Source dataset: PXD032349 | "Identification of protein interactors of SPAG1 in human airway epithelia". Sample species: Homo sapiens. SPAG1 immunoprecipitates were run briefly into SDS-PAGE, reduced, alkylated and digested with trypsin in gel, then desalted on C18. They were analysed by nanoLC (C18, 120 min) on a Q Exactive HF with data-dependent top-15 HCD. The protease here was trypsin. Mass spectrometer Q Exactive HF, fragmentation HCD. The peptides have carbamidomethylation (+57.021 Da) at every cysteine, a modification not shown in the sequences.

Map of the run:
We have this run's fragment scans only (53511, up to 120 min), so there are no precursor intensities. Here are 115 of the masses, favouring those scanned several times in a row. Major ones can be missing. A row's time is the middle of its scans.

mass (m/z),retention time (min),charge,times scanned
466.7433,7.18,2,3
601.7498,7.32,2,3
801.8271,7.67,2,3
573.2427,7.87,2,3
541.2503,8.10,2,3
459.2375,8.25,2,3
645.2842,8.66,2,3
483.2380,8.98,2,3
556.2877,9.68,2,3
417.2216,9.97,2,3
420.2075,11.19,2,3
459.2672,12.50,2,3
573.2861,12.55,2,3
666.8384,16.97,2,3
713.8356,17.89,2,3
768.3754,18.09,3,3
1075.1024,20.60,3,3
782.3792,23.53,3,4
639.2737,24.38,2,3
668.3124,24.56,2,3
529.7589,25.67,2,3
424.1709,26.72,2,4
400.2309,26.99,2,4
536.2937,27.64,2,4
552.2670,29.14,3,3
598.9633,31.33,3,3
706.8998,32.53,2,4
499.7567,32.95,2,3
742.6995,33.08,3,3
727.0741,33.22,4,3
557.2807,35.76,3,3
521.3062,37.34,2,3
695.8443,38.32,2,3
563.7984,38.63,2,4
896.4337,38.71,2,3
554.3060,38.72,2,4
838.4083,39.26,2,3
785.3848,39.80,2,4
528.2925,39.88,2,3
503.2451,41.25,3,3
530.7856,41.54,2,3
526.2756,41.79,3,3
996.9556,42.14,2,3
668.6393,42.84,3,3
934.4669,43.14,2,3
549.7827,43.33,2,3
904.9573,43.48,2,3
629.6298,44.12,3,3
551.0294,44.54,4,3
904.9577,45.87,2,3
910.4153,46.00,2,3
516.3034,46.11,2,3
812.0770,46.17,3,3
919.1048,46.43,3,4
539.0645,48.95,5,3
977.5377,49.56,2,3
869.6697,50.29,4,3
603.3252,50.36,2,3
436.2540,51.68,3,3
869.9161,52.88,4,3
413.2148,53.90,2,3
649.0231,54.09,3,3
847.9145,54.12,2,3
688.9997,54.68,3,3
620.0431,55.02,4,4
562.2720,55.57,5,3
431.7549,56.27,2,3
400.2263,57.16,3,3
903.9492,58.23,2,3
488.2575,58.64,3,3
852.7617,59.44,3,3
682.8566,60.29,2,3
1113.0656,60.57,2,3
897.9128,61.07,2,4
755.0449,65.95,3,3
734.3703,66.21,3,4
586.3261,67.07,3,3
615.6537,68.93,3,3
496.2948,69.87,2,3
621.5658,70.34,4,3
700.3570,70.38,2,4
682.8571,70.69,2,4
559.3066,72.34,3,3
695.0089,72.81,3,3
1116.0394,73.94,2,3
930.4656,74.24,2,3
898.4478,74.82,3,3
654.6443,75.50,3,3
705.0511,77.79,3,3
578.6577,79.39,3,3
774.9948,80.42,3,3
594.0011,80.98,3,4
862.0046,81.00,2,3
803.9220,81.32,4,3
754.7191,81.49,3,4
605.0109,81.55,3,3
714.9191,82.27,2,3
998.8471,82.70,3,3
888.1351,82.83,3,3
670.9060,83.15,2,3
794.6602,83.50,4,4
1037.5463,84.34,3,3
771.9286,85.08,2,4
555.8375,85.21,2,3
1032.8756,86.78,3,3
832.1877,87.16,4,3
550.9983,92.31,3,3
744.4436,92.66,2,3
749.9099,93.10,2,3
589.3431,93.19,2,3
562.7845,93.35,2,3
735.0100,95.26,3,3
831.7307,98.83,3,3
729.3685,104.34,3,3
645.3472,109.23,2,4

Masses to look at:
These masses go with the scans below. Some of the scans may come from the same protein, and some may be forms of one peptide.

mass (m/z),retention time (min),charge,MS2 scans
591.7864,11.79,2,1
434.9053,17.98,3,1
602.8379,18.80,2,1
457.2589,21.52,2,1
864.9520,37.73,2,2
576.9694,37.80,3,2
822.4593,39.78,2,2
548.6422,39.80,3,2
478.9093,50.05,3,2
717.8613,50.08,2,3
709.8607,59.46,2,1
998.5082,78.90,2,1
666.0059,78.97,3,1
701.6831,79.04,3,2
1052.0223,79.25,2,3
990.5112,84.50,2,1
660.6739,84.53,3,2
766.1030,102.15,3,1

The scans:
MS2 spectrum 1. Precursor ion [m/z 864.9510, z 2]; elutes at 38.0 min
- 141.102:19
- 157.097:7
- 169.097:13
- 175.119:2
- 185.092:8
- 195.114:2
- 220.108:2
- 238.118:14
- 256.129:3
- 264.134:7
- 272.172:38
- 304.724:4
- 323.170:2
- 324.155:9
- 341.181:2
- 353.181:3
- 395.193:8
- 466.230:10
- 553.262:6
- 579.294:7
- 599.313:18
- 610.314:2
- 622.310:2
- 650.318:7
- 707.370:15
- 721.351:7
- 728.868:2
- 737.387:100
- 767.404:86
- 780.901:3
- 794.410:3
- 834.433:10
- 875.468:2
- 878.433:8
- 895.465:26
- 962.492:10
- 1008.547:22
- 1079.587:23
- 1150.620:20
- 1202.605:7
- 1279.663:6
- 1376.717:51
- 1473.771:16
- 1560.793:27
ID: APSPPEAALQPAPTEPR 0.99
Ion assignments: 141.10 is a2; 157.10 is internal PS-28; 169.10 is b2; 175.12 is y1; 185.09 is internal PS; 195.11 is internal PP; 238.12 is b3-18; 256.13 is b3; 272.17 is y2; 324.16 is internal PPE; 353.18 is b4; 395.19 is internal PPEA; 466.23 is internal PPEAA; 599.31 is y5; 650.32 is b7; 721.35 is b8; 728.87 is y14-17(2+); 737.39 is y14(2+); 767.40 is y7; 780.90 is y15(2+); 834.43 is b9; 878.43 is y8-17; 895.47 is y8; 962.49 is b10; 1008.55 is y9; 1079.59 is y10; 1150.62 is y11; 1279.66 is y12; 1376.72 is y13; 1473.77 is y14; 1560.79 is y15

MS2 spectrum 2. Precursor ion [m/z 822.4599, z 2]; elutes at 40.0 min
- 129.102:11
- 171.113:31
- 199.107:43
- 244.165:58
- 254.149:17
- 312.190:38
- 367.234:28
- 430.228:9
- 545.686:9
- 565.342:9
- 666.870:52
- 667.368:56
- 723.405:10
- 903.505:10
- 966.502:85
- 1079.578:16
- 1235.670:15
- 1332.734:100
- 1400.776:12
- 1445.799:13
ID: TPLPGVIPARPDGEPK 0.90
Ion assignments: 129.10 is y1-18; 171.11 is a2; 199.11 is b2; 244.17 is y2; 254.15 is internal PGV; 312.19 is b3; 367.23 is internal LPGV; 430.23 is y4; 565.34 is b6; 666.87 is y13(2+); 667.37 is y13(2+) iso1; 723.41 is y14(2+); 966.50 is y9; 1079.58 is y10; 1235.67 is y12; 1332.73 is y13; 1445.80 is y14

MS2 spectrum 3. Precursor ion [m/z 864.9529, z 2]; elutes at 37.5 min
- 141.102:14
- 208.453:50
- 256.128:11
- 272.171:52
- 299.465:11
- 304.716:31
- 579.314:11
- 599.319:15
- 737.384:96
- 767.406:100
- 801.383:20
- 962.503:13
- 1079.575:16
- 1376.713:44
The same precursor as scan 1. Recurring here: that scan's b3, b10, y2, y5, y7, y10, y13 and y14(2+).
ID: APSPPEAALQPAPTEPR 0.90
Ion assignments: 141.10 is a2; 256.13 is b3; 272.17 is y2; 579.31 is internal PPEAAL; 599.32 is y5; 737.38 is y14(2+); 767.41 is y7; 962.50 is b10; 1079.58 is y10; 1376.71 is y13

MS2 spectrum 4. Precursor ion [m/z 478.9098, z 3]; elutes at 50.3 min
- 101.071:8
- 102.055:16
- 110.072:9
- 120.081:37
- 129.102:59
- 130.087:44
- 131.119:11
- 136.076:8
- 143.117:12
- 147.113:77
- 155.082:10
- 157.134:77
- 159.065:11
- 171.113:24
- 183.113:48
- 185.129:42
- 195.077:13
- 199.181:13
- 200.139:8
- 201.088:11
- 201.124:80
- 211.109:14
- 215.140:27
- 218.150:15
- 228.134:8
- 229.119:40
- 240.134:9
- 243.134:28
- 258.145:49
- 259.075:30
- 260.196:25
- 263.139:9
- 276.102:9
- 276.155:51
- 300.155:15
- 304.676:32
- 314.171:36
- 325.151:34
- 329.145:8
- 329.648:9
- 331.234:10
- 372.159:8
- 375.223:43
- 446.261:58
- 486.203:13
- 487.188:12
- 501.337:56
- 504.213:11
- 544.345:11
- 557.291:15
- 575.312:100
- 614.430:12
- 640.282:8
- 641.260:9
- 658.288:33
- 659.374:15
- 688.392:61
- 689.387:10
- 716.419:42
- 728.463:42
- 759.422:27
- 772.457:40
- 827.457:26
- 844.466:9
ID: QM(ox)LDATALEAVEK 0.99
Ion assignments: 101.07 is a1; 102.06 is imm(E); 129.10 is y1-18; 130.09 is y1-17; 147.11 is y1; 258.15 is y2-18; 259.08 is b2-17; 276.10 is b2; 276.16 is y2; 300.16 is internal LDA; 314.17 is internal ALE; 372.16 is b3-17; 375.22 is y3; 446.26 is y4; 486.20 is b4-18; 487.19 is b4-17; 504.21 is b4; 557.29 is y5-18; 575.31 is y5; 658.29 is b6-18; 688.39 is y6; 759.42 is y7

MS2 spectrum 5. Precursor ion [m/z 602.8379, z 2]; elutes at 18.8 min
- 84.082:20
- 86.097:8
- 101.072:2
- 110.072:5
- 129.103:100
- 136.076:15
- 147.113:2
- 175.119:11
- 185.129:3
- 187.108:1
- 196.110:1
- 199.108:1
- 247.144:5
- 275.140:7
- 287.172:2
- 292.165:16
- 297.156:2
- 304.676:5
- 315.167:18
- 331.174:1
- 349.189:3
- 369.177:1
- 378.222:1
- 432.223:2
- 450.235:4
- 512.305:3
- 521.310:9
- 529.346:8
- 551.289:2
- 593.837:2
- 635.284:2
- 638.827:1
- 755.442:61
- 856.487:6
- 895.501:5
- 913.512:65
ID: YKGTPEAAVLR 0.99
Ion assignments: 84.08 is imm(K-17); 86.10 is imm(L/I); 136.08 is imm(Y); 175.12 is y1; 199.11 is internal TP; 275.14 is b2-17; 287.17 is internal KGT; 292.17 is b2; 331.17 is b3-18; 349.19 is b3; 369.18 is internal PEAA; 378.22 is y7(2+); 432.22 is b4-18; 450.24 is b4; 512.31 is y10-18(2+); 521.31 is y10(2+); 529.35 is y5; 593.84 is parent-18(2+); 755.44 is y7; 856.49 is y8; 895.50 is y9-18; 913.51 is y9

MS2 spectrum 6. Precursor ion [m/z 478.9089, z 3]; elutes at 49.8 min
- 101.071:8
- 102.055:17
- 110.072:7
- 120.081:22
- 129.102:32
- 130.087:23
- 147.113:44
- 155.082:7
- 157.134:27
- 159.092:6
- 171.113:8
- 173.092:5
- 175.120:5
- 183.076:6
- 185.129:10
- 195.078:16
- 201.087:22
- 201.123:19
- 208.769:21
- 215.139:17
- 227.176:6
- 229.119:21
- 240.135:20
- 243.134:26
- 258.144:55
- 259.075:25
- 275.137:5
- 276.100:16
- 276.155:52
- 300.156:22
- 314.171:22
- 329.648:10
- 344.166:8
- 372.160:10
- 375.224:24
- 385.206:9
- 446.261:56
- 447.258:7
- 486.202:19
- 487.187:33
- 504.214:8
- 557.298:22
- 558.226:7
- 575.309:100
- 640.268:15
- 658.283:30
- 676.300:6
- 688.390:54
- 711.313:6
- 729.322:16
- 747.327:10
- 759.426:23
The same precursor as scan 4. Shared peaks include that scan's b4, y1, y2, y3, y4, y5, y6 and y7.
ID: QM(ox)LDATALEAVEK 0.99
Ion assignments: 101.07 is a1; 102.06 is imm(E); 129.10 is y1-18; 130.09 is y1-17; 147.11 is y1; 155.08 is internal AT-18; 157.13 is internal AL-28; 171.11 is internal AV; 173.09 is internal AT; 183.08 is internal EA-18; 185.13 is internal AL; 201.09 is internal EA; 201.12 is internal LD-28; 215.14 is internal LE-28; 229.12 is internal LD; 243.13 is internal LE; 258.14 is y2-18; 259.08 is b2-17; 276.10 is b2; 276.16 is y2; 300.16 is internal LDA; 314.17 is internal ALE; 372.16 is b3-17; 375.22 is y3; 385.21 is internal ALEA; 446.26 is y4; 486.20 is b4-18; 487.19 is b4-17; 504.21 is b4; 557.30 is y5-18; 558.23 is b5-17; 575.31 is y5; 658.28 is b6-18; 676.30 is b6; 688.39 is y6; 729.32 is b7-18; 747.33 is b7; 759.43 is y7

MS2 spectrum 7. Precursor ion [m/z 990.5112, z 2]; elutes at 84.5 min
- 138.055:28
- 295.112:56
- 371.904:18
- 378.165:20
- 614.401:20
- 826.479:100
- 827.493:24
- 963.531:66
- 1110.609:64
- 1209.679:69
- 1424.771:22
ID: YMVYDVVFHPDALALAR 0.90
Ion assignments: 295.11 is b2; 378.17 is internal VYD; 614.40 is y6; 826.48 is y8; 1110.61 is y10; 1209.68 is y11

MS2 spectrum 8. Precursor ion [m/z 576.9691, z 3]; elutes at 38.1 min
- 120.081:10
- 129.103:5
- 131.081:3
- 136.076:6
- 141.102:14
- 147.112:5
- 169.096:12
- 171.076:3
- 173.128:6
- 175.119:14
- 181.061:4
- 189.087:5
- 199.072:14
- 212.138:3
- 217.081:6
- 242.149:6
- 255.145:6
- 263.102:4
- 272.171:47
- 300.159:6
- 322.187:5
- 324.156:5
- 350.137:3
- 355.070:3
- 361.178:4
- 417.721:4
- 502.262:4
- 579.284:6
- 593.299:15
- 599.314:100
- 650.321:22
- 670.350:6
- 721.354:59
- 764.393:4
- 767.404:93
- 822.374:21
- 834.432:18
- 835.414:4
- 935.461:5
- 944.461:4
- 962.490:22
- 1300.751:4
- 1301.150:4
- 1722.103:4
Same neutral mass as scan 1, in a different charge state and at about the same time. Recurring here: that scan's b7, b8, b9, b10, y1, y2, y5 and y7.
ID: APSPPEAALQPAPTEPR 0.99
Ion assignments: 141.10 is a2; 169.10 is b2; 175.12 is y1; 242.15 is internal LQ; 255.15 is y2-17; 272.17 is y2; 300.16 is y5(2+); 324.16 is internal PPE; 502.26 is y4; 579.28 is b6; 599.31 is y5; 650.32 is b7; 670.35 is y6; 721.35 is b8; 767.40 is y7; 834.43 is b9; 962.49 is b10

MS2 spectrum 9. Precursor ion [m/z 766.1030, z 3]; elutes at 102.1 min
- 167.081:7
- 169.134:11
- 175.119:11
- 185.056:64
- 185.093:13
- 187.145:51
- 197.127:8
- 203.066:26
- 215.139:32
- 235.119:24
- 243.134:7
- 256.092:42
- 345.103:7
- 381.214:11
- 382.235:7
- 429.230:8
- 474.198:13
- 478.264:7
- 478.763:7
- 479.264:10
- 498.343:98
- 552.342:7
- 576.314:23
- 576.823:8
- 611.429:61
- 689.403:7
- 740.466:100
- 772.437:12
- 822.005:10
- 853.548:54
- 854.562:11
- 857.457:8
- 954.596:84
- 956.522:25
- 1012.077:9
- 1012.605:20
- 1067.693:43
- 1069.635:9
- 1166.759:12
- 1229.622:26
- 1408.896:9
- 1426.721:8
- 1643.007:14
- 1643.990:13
ID: DSAPSPVPHELVITIELPLLR 0.99
Ion assignments: 167.08 is internal PS-18; 175.12 is y1; 185.06 is b2-18; 185.09 is internal PS; 187.15 is internal IT-28; 203.07 is b2; 215.14 is internal IT; 235.12 is internal PH; 243.13 is internal EL; 256.09 is b3-18; 381.21 is internal PSPV; 479.26 is internal HELV; 498.34 is y4; 576.31 is internal PHELV; 611.43 is y5; 689.40 is internal PHELVI; 740.47 is y6; 822.01 is y14(2+); 853.55 is y7; 954.60 is y8; 1067.69 is y9; 1166.76 is y10; 1229.62 is b12; 1408.90 is y12; 1643.01 is y14

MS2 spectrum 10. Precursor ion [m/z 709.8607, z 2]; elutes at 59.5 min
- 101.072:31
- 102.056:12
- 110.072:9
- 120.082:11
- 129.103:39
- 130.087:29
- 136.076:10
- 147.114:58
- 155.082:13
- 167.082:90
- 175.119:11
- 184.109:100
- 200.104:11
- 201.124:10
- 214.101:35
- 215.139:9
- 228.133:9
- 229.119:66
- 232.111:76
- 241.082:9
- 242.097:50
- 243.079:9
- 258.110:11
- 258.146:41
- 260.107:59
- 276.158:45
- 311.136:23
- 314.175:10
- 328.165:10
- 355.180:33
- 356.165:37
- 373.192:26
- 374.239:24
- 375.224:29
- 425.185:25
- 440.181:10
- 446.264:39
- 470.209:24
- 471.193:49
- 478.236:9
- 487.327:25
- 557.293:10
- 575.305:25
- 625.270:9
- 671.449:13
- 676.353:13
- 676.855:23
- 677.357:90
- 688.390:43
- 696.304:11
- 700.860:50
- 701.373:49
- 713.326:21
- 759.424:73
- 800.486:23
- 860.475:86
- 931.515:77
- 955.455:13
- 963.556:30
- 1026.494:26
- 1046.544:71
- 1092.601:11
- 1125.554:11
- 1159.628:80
Relative to scan 6, this peptide measures about 16.00 Da lighter. Recurring here: that scan's y1, y2, y3, y4, y5, y6 and y7. Shifted by that mass: that scan's b2 to 260.11.
ID: QMLDATALEAVEK 0.99
Ion assignments: 101.07 is a1; 102.06 is imm(E); 129.10 is y1-18; 130.09 is y1-17; 147.11 is y1; 201.12 is internal LD-28; 229.12 is internal LD; 232.11 is a2; 242.10 is b2-18; 243.08 is b2-17; 258.15 is y2-18; 260.11 is b2; 276.16 is y2; 314.18 is internal ALE; 355.18 is b3-18; 356.17 is b3-17; 373.19 is b3; 375.22 is y3; 446.26 is y4; 470.21 is b4-18; 471.19 is b4-17; 557.29 is y5-18; 575.31 is y5; 688.39 is y6; 700.86 is parent-18(2+); 713.33 is b7-18; 759.42 is y7; 860.48 is y8; 931.52 is y9; 955.46 is b9-18; 1026.49 is b10-18; 1046.54 is y10; 1125.55 is b11-18; 1159.63 is y11

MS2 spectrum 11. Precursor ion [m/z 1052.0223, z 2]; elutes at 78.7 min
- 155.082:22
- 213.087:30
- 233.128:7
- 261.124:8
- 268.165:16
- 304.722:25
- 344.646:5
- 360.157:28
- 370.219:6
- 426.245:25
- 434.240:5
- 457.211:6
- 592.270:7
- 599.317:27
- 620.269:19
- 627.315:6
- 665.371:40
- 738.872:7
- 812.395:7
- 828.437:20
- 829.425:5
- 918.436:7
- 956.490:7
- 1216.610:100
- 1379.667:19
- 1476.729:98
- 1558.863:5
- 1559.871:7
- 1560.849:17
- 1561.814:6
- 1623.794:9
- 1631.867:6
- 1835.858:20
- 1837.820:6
ID: GPLPDFPYPYQYPAAPGPR 0.99
Ion assignments: 155.08 is b2; 213.09 is internal PD; 233.13 is internal PY-28; 261.12 is internal PY; 268.17 is b3; 360.16 is internal PDF; 426.25 is y4; 457.21 is internal PDFP; 599.32 is a6; 620.27 is internal PDFPY; 627.32 is b6; 665.37 is y7; 738.87 is y13(2+); 812.40 is y14(2+); 828.44 is y8; 918.44 is y16(2+); 956.49 is y9; 1216.61 is y11; 1379.67 is y12; 1476.73 is y13; 1623.79 is y14; 1835.86 is y16

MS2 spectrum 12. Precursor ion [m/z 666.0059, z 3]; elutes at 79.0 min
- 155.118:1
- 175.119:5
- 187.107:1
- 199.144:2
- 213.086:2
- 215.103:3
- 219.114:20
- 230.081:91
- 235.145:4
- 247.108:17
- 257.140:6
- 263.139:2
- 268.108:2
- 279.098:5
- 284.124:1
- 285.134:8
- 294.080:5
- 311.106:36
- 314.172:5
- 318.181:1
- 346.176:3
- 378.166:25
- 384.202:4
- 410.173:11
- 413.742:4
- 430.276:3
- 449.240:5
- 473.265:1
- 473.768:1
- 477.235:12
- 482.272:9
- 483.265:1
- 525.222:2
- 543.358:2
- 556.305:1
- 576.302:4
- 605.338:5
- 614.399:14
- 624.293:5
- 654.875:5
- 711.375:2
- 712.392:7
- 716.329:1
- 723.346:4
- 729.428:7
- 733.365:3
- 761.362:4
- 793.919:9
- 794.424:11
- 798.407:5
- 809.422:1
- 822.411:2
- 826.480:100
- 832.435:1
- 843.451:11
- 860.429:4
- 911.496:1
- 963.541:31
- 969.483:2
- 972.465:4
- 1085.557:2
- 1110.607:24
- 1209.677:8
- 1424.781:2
Relative to scan 7, this peptide measures about 15.99 Da heavier. Recurring here: scan 7's y6, y8, y10 and y11. Shifted by that mass: scan 7's b2 to 311.11.
ID: YM(ox)VYDVVFHPDALALAR 0.99
Ion assignments: 175.12 is y1; 187.11 is internal DV-28; 199.14 is internal VV; 213.09 is internal PD; 215.10 is internal DV; 235.15 is internal VY-28; 247.11 is b2-64; 257.14 is internal FH-28; 263.14 is internal VY; 279.10 is internal YD; 284.12 is internal PDA; 285.13 is internal FH; 311.11 is b2; 314.17 is internal DVV; 346.18 is b3-64; 378.17 is internal VYD; 384.20 is internal VFH; 410.17 is b3; 413.74 is y8(2+); 430.28 is y4; 473.27 is y9-18(2+); 473.77 is y9-18(2+) iso1; 477.24 is internal VYDV; 482.27 is y9(2+); 543.36 is y5; 605.34 is y11(2+); 614.40 is y6; 654.88 is y12(2+); 712.39 is y13(2+); 729.43 is y7; 793.92 is y14(2+); 794.42 is y14(2+) iso1; 826.48 is y8; 843.45 is y15(2+); 963.54 is y9; 1110.61 is y10; 1209.68 is y11

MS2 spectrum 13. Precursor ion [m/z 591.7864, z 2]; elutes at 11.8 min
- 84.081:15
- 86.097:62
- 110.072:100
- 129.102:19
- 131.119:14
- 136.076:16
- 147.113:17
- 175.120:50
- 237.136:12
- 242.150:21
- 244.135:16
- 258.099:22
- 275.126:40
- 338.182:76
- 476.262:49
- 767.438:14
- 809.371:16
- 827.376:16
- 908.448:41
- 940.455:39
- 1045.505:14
ID: HHVDLQDYR 0.99
Ion assignments: 86.10 is imm(L/I); 110.07 is imm(H); 136.08 is imm(Y); 175.12 is y1; 237.14 is internal HV; 242.15 is internal LQ; 275.13 is b2; 338.18 is y2; 809.37 is y6; 827.38 is b7-18; 908.45 is y7; 1045.51 is y8

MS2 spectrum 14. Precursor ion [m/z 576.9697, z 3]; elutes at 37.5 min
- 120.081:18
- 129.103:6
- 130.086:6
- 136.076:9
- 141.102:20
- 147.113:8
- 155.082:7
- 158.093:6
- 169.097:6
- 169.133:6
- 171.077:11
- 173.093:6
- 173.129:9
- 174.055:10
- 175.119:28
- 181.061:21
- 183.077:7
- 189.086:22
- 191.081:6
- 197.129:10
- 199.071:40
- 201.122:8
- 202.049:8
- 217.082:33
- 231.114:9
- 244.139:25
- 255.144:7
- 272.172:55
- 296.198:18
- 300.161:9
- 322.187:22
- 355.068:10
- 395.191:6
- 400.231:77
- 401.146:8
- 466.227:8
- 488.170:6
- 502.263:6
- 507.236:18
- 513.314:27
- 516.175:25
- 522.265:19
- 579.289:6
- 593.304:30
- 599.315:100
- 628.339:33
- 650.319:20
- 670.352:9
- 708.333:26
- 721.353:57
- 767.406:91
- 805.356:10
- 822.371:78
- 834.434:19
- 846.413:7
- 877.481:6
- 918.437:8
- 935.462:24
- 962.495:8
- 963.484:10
The same neutral mass as scan 1, in a different charge state and at about the same time. Recurring here: that scan's b7, b8, b9, b10, y1, y2, y5 and y7.
ID: APSPPEAALQPAPTEPR 0.99
Ion assignments: 141.10 is a2; 158.09 is y1-17; 169.10 is b2; 175.12 is y1; 255.14 is y2-17; 272.17 is y2; 300.16 is y5(2+); 395.19 is internal PPEA; 466.23 is internal PPEAA; 502.26 is y4; 599.32 is y5; 650.32 is b7; 670.35 is y6; 721.35 is b8; 767.41 is y7; 834.43 is b9; 962.50 is b10

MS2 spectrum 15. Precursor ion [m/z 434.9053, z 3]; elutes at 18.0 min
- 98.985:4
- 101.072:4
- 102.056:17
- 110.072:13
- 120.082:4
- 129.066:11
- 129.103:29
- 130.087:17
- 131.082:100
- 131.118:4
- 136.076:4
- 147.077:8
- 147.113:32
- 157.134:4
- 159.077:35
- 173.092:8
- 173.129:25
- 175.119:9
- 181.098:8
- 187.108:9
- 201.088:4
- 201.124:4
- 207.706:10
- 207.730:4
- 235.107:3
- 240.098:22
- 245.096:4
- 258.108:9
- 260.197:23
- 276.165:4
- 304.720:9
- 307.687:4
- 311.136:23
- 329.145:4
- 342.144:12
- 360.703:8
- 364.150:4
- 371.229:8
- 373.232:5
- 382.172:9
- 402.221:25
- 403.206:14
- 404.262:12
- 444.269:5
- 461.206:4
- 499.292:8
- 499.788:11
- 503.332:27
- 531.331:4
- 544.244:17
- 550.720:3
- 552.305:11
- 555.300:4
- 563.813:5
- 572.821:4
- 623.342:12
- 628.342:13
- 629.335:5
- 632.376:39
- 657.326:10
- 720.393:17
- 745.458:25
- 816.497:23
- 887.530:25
ID: SAEQAALEVTRK 0.99
Ion assignments: 101.07 is imm(Q); 102.06 is imm(E); 129.10 is y1-18; 130.09 is y1-17; 131.08 is a2; 147.11 is y1; 159.08 is b2; 173.09 is internal AE-28; 173.13 is internal VT-28; 201.09 is internal AE; 201.12 is internal VT; 240.10 is internal EQ-18; 258.11 is internal EQ; 307.69 is y5-18(2+); 311.14 is internal AEQ-18; 329.15 is internal AEQ; 373.23 is y6(2+); 404.26 is y3; 444.27 is y8(2+); 499.29 is y9-18(2+); 499.79 is y9-17(2+); 503.33 is y4; 563.81 is y10-18(2+); 572.82 is y10(2+); 632.38 is y5; 745.46 is y6; 816.50 is y7; 887.53 is y8

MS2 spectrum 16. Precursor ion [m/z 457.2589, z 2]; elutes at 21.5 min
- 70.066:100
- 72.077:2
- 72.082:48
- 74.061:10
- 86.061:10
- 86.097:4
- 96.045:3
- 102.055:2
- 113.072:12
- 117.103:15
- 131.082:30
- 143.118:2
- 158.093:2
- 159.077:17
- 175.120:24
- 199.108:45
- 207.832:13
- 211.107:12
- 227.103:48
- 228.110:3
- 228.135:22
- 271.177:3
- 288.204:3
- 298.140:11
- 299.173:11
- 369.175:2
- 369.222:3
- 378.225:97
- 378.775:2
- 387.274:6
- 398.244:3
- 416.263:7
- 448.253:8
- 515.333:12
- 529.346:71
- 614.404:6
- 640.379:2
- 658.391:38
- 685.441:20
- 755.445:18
Against scan 5, this peptide measures about 291.16 Da lighter. Recurring here: scan 5's y1, y5, y7 and y7(2+). Shifted by that mass: scan 5's b4 to 159.08 (b2 here).
ID: GTPEAAVLR 0.99
Ion assignments: 70.07 is imm(P); 72.08 is imm(V); 74.06 is imm(T); 86.10 is imm(L/I); 102.06 is imm(E); 131.08 is a2; 158.09 is y1-17; 159.08 is b2; 175.12 is y1; 199.11 is internal TP; 227.10 is internal PE; 228.14 is a3; 271.18 is y2-17; 288.20 is y2; 298.14 is internal PEA; 369.18 is internal PEAA; 369.22 is y7-18(2+); 378.23 is y7(2+); 387.27 is y3; 448.25 is parent-18(2+); 529.35 is y5; 640.38 is y6-18; 658.39 is y6; 755.45 is y7
Probable second peptide in the scan: VQAVVAVAR, charge 2, m/z 456.79; its peaks: 299.17 is b3; 398.24 is b4; 416.26 is y4; 515.33 is y5; 614.40 is y6; 685.44 is y7

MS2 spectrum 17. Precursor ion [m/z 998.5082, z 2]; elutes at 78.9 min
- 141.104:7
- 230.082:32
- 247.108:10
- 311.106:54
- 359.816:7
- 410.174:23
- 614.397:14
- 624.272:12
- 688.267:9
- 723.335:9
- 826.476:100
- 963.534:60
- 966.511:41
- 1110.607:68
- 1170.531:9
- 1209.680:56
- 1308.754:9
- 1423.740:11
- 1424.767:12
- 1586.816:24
Same neutral mass as scan 12, in a different charge state and at about the same time. Shared peaks include that scan's b2, b3, y6, y8, y9, y10 and y11.
ID: YM(ox)VYDVVFHPDALALAR 0.99
Ion assignments: 247.11 is b2-64; 311.11 is b2; 410.17 is b3; 614.40 is y6; 688.27 is b5; 723.34 is b6-64; 826.48 is y8; 963.53 is y9; 1110.61 is y10; 1170.53 is b9; 1209.68 is y11; 1308.75 is y12; 1586.82 is y14

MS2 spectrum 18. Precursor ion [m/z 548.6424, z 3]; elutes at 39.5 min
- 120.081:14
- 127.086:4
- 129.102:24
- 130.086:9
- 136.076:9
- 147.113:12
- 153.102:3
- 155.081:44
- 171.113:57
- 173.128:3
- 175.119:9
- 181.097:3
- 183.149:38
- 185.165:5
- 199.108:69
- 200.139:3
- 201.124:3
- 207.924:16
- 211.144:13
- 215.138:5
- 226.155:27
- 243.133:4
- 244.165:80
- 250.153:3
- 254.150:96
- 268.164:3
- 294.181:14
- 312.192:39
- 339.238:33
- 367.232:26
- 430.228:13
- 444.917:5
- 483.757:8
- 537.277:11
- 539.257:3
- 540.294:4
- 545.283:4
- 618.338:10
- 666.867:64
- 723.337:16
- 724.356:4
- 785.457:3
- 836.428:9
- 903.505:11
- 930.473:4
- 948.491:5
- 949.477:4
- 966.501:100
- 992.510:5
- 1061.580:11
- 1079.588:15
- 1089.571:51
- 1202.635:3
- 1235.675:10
Same neutral mass as scan 2, in a different charge state and at about the same time. Recurring here: that scan's b2, b3, y2, y4, y9, y10, y12 and y13(2+).
ID: TPLPGVIPARPDGEPK 0.99
Ion assignments: 127.09 is internal PG-28; 129.10 is y1-18; 130.09 is y1-17; 147.11 is y1; 155.08 is internal PG; 171.11 is a2; 181.10 is b2-18; 183.15 is internal PL-28; 199.11 is b2; 211.14 is internal PL; 226.16 is y2-18; 244.17 is y2; 254.15 is internal PGV; 268.16 is internal LPG; 294.18 is b3-18; 312.19 is b3; 367.23 is internal LPGV; 430.23 is y4; 444.92 is y13(3+); 483.76 is y9(2+); 537.28 is internal PARPD; 540.29 is y10(2+); 618.34 is y12(2+); 666.87 is y13(2+); 948.49 is y9-18; 949.48 is y9-17; 966.50 is y9; 1061.58 is y10-18; 1079.59 is y10; 1235.68 is y12

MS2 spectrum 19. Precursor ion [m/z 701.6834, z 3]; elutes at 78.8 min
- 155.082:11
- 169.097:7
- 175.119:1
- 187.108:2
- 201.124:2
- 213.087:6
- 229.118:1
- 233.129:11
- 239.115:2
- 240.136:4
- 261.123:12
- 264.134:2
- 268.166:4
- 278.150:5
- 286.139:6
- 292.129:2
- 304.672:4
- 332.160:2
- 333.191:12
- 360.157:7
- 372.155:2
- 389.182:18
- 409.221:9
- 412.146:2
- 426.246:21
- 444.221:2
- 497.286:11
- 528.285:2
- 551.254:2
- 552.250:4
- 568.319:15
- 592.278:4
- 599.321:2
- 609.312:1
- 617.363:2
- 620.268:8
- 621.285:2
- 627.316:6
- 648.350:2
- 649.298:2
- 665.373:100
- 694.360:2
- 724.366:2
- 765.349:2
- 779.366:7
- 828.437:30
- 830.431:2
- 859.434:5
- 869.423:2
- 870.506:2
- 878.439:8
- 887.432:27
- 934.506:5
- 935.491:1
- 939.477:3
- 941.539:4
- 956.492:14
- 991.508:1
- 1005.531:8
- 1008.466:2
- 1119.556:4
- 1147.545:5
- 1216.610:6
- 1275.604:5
Same neutral mass as scan 11, in a different charge state and at about the same time. Recurring here: that scan's b2, b3, b6, y4, y7, y8, y9 and y11.
ID: GPLPDFPYPYQYPAAPGPR 0.99
Ion assignments: 155.08 is b2; 169.10 is internal PA; 175.12 is y1; 213.09 is internal PD; 233.13 is internal PY-28; 240.14 is internal PAA; 261.12 is internal PY; 264.13 is internal YQ-28; 268.17 is b3; 292.13 is internal YQ; 332.16 is internal YPA; 333.19 is y7(2+); 360.16 is internal PDF; 389.18 is internal PYQ; 409.22 is y4-17; 426.25 is y4; 497.29 is y5; 568.32 is y6; 599.32 is a6; 620.27 is internal PDFPY; 627.32 is b6; 648.35 is y7-17; 649.30 is internal PYPYQ; 665.37 is y7; 724.37 is b7; 828.44 is y8; 859.43 is a8; 869.42 is b8-18; 887.43 is b8; 939.48 is y9-17; 956.49 is y9; 1119.56 is y10; 1147.55 is b10; 1216.61 is y11; 1275.60 is b11

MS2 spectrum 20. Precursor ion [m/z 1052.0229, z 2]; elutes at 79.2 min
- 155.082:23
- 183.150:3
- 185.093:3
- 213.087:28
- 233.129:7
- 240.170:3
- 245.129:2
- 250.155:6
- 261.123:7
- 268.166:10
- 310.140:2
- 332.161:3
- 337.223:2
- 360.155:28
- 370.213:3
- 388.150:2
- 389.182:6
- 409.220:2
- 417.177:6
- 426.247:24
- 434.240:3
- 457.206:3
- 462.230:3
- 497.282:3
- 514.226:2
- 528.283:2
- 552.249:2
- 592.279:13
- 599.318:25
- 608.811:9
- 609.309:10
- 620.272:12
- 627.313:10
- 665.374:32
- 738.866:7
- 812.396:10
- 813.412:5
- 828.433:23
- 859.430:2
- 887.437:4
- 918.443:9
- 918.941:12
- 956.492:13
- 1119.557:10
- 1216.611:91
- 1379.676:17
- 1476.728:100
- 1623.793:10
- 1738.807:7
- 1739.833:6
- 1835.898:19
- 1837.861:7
The same precursor as scan 11. Recurring here: scan 11's y9, y11, y12, y13, y13(2+), y14, y14(2+) and y16(2+).
ID: GPLPDFPYPYQYPAAPGPR 0.99
Ion assignments: 155.08 is b2; 185.09 is internal PD-28; 213.09 is internal PD; 233.13 is internal PY-28; 240.17 is a3; 245.13 is internal FP; 250.16 is b3-18; 261.12 is internal PY; 268.17 is b3; 332.16 is internal YPA; 360.16 is internal PDF; 389.18 is internal PYQ; 409.22 is y4-17; 426.25 is y4; 457.21 is internal PDFP; 462.23 is b5-18; 497.28 is y5; 552.25 is internal YPYQ; 599.32 is a6; 608.81 is y11(2+); 609.31 is b6-18; 620.27 is internal PDFPY; 627.31 is b6; 665.37 is y7; 738.87 is y13(2+); 812.40 is y14(2+); 828.43 is y8; 859.43 is a8; 887.44 is b8; 918.44 is y16(2+); 918.94 is y16(2+) iso1; 956.49 is y9; 1119.56 is y10; 1216.61 is y11; 1379.68 is y12; 1476.73 is y13; 1623.79 is y14; 1738.81 is y15; 1835.90 is y16

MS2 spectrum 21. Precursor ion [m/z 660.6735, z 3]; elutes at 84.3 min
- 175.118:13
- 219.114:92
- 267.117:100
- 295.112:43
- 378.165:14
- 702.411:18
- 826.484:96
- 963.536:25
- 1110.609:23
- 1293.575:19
The same neutral mass as scan 7, in a different charge state and at about the same time. Recurring here: that scan's b2, y8 and y10.
ID: YMVYDVVFHPDALALAR 0.90
Ion assignments: 175.12 is y1; 267.12 is a2; 295.11 is b2; 378.17 is internal VYD; 826.48 is y8; 963.54 is y9; 1110.61 is y10

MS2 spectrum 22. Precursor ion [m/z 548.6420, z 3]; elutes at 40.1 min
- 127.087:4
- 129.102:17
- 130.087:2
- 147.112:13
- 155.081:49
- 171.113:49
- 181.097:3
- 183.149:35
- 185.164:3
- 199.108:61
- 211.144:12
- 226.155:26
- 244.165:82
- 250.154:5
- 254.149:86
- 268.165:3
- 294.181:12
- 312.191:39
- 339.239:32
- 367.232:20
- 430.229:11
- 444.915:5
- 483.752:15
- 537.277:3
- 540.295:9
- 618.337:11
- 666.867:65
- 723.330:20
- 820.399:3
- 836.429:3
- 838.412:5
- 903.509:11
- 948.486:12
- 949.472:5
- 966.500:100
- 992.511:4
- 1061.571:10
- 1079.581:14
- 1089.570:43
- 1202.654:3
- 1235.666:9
Same neutral mass as scan 2, in a different charge state and at about the same time. Recurring here: scan 2's b2, b3, y2, y4, y9, y10, y12 and y13(2+).
ID: TPLPGVIPARPDGEPK 0.99
Ion assignments: 127.09 is internal PG-28; 129.10 is y1-18; 130.09 is y1-17; 147.11 is y1; 155.08 is internal PG; 171.11 is a2; 181.10 is b2-18; 183.15 is internal PL-28; 199.11 is b2; 211.14 is internal PL; 226.16 is y2-18; 244.17 is y2; 254.15 is internal PGV; 268.17 is internal LPG; 294.18 is b3-18; 312.19 is b3; 367.23 is internal LPGV; 430.23 is y4; 444.92 is y13(3+); 483.75 is y9(2+); 537.28 is internal PARPD; 540.30 is y10(2+); 618.34 is y12(2+); 666.87 is y13(2+); 948.49 is y9-18; 949.47 is y9-17; 966.50 is y9; 1061.57 is y10-18; 1079.58 is y10; 1235.67 is y12

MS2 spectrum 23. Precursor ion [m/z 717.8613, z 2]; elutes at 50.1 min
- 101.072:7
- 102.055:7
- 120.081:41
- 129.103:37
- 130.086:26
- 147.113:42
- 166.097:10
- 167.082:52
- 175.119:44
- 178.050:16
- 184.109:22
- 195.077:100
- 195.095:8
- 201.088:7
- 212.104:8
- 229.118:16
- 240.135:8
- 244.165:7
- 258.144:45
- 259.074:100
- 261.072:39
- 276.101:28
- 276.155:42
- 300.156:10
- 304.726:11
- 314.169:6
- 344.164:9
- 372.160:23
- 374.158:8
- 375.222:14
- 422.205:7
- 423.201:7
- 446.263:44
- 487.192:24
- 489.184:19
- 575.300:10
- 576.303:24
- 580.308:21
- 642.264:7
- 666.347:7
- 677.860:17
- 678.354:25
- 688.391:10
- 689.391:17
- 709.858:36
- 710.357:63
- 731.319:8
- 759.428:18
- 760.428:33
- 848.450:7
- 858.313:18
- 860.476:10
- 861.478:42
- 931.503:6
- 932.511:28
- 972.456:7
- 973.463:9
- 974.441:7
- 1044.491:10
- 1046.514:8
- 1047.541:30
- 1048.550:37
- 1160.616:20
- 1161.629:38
Same neutral mass as scan 4, in a different charge state and at about the same time. Shared peaks include that scan's b2, y1, y2, y3, y4, y5, y6 and y7.
ID: QM(ox)LDATALEAVEK 0.99
Ion assignments: 101.07 is a1; 102.06 is imm(E); 129.10 is y1-18; 130.09 is y1-17; 147.11 is y1; 212.10 is b2-64; 258.14 is y2-18; 259.07 is b2-17; 276.10 is b2; 276.16 is y2; 300.16 is internal LDA; 314.17 is internal ALE; 372.16 is b3-17; 375.22 is y3; 446.26 is y4; 487.19 is b4-17; 575.30 is y5; 580.31 is y11(2+); 688.39 is y6; 759.43 is y7; 860.48 is y8; 931.50 is y9

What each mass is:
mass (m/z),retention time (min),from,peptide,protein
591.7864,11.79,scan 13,HHVDLQDYR,DNAAF2
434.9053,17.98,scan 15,SAEQAALEVTRK,DNAAF2
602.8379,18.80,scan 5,YKGTPEAAVLR,DNAAF2
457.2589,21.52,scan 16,GTPEAAVLR,DNAAF2
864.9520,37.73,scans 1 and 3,APSPPEAALQPAPTEPR,DNAAF2
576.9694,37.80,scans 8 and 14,APSPPEAALQPAPTEPR,DNAAF2
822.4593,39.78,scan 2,TPLPGVIPARPDGEPK,DNAAF2
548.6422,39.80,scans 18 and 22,TPLPGVIPARPDGEPK,DNAAF2
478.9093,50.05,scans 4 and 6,QM(ox)LDATALEAVEK,DNAAF2
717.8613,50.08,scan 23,QM(ox)LDATALEAVEK,DNAAF2
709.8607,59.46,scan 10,QMLDATALEAVEK,DNAAF2
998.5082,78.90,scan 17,YM(ox)VYDVVFHPDALALAR,DNAAF2
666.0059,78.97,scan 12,YM(ox)VYDVVFHPDALALAR,DNAAF2
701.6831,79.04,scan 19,GPLPDFPYPYQYPAAPGPR,DNAAF2
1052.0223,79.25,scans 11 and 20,GPLPDFPYPYQYPAAPGPR,DNAAF2
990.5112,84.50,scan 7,YMVYDVVFHPDALALAR,DNAAF2
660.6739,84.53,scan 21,YMVYDVVFHPDALALAR,DNAAF2
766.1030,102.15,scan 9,DSAPSPVPHELVITIELPLLR,DNAAF2

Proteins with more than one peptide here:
- Scans 1, 2, 3, 4, 5, 6, 7, 8, 9, 10, 11, 12, 13, 14, 15, 16, 17, 18, 19, 20, 21, 22 and 23: 10 peptides of Protein kintoun (DNAAF2, Q9NVR5). These scans cover residues 139-155, 162-174, 192-254, 261-269 and 273-305 of its 837 residues.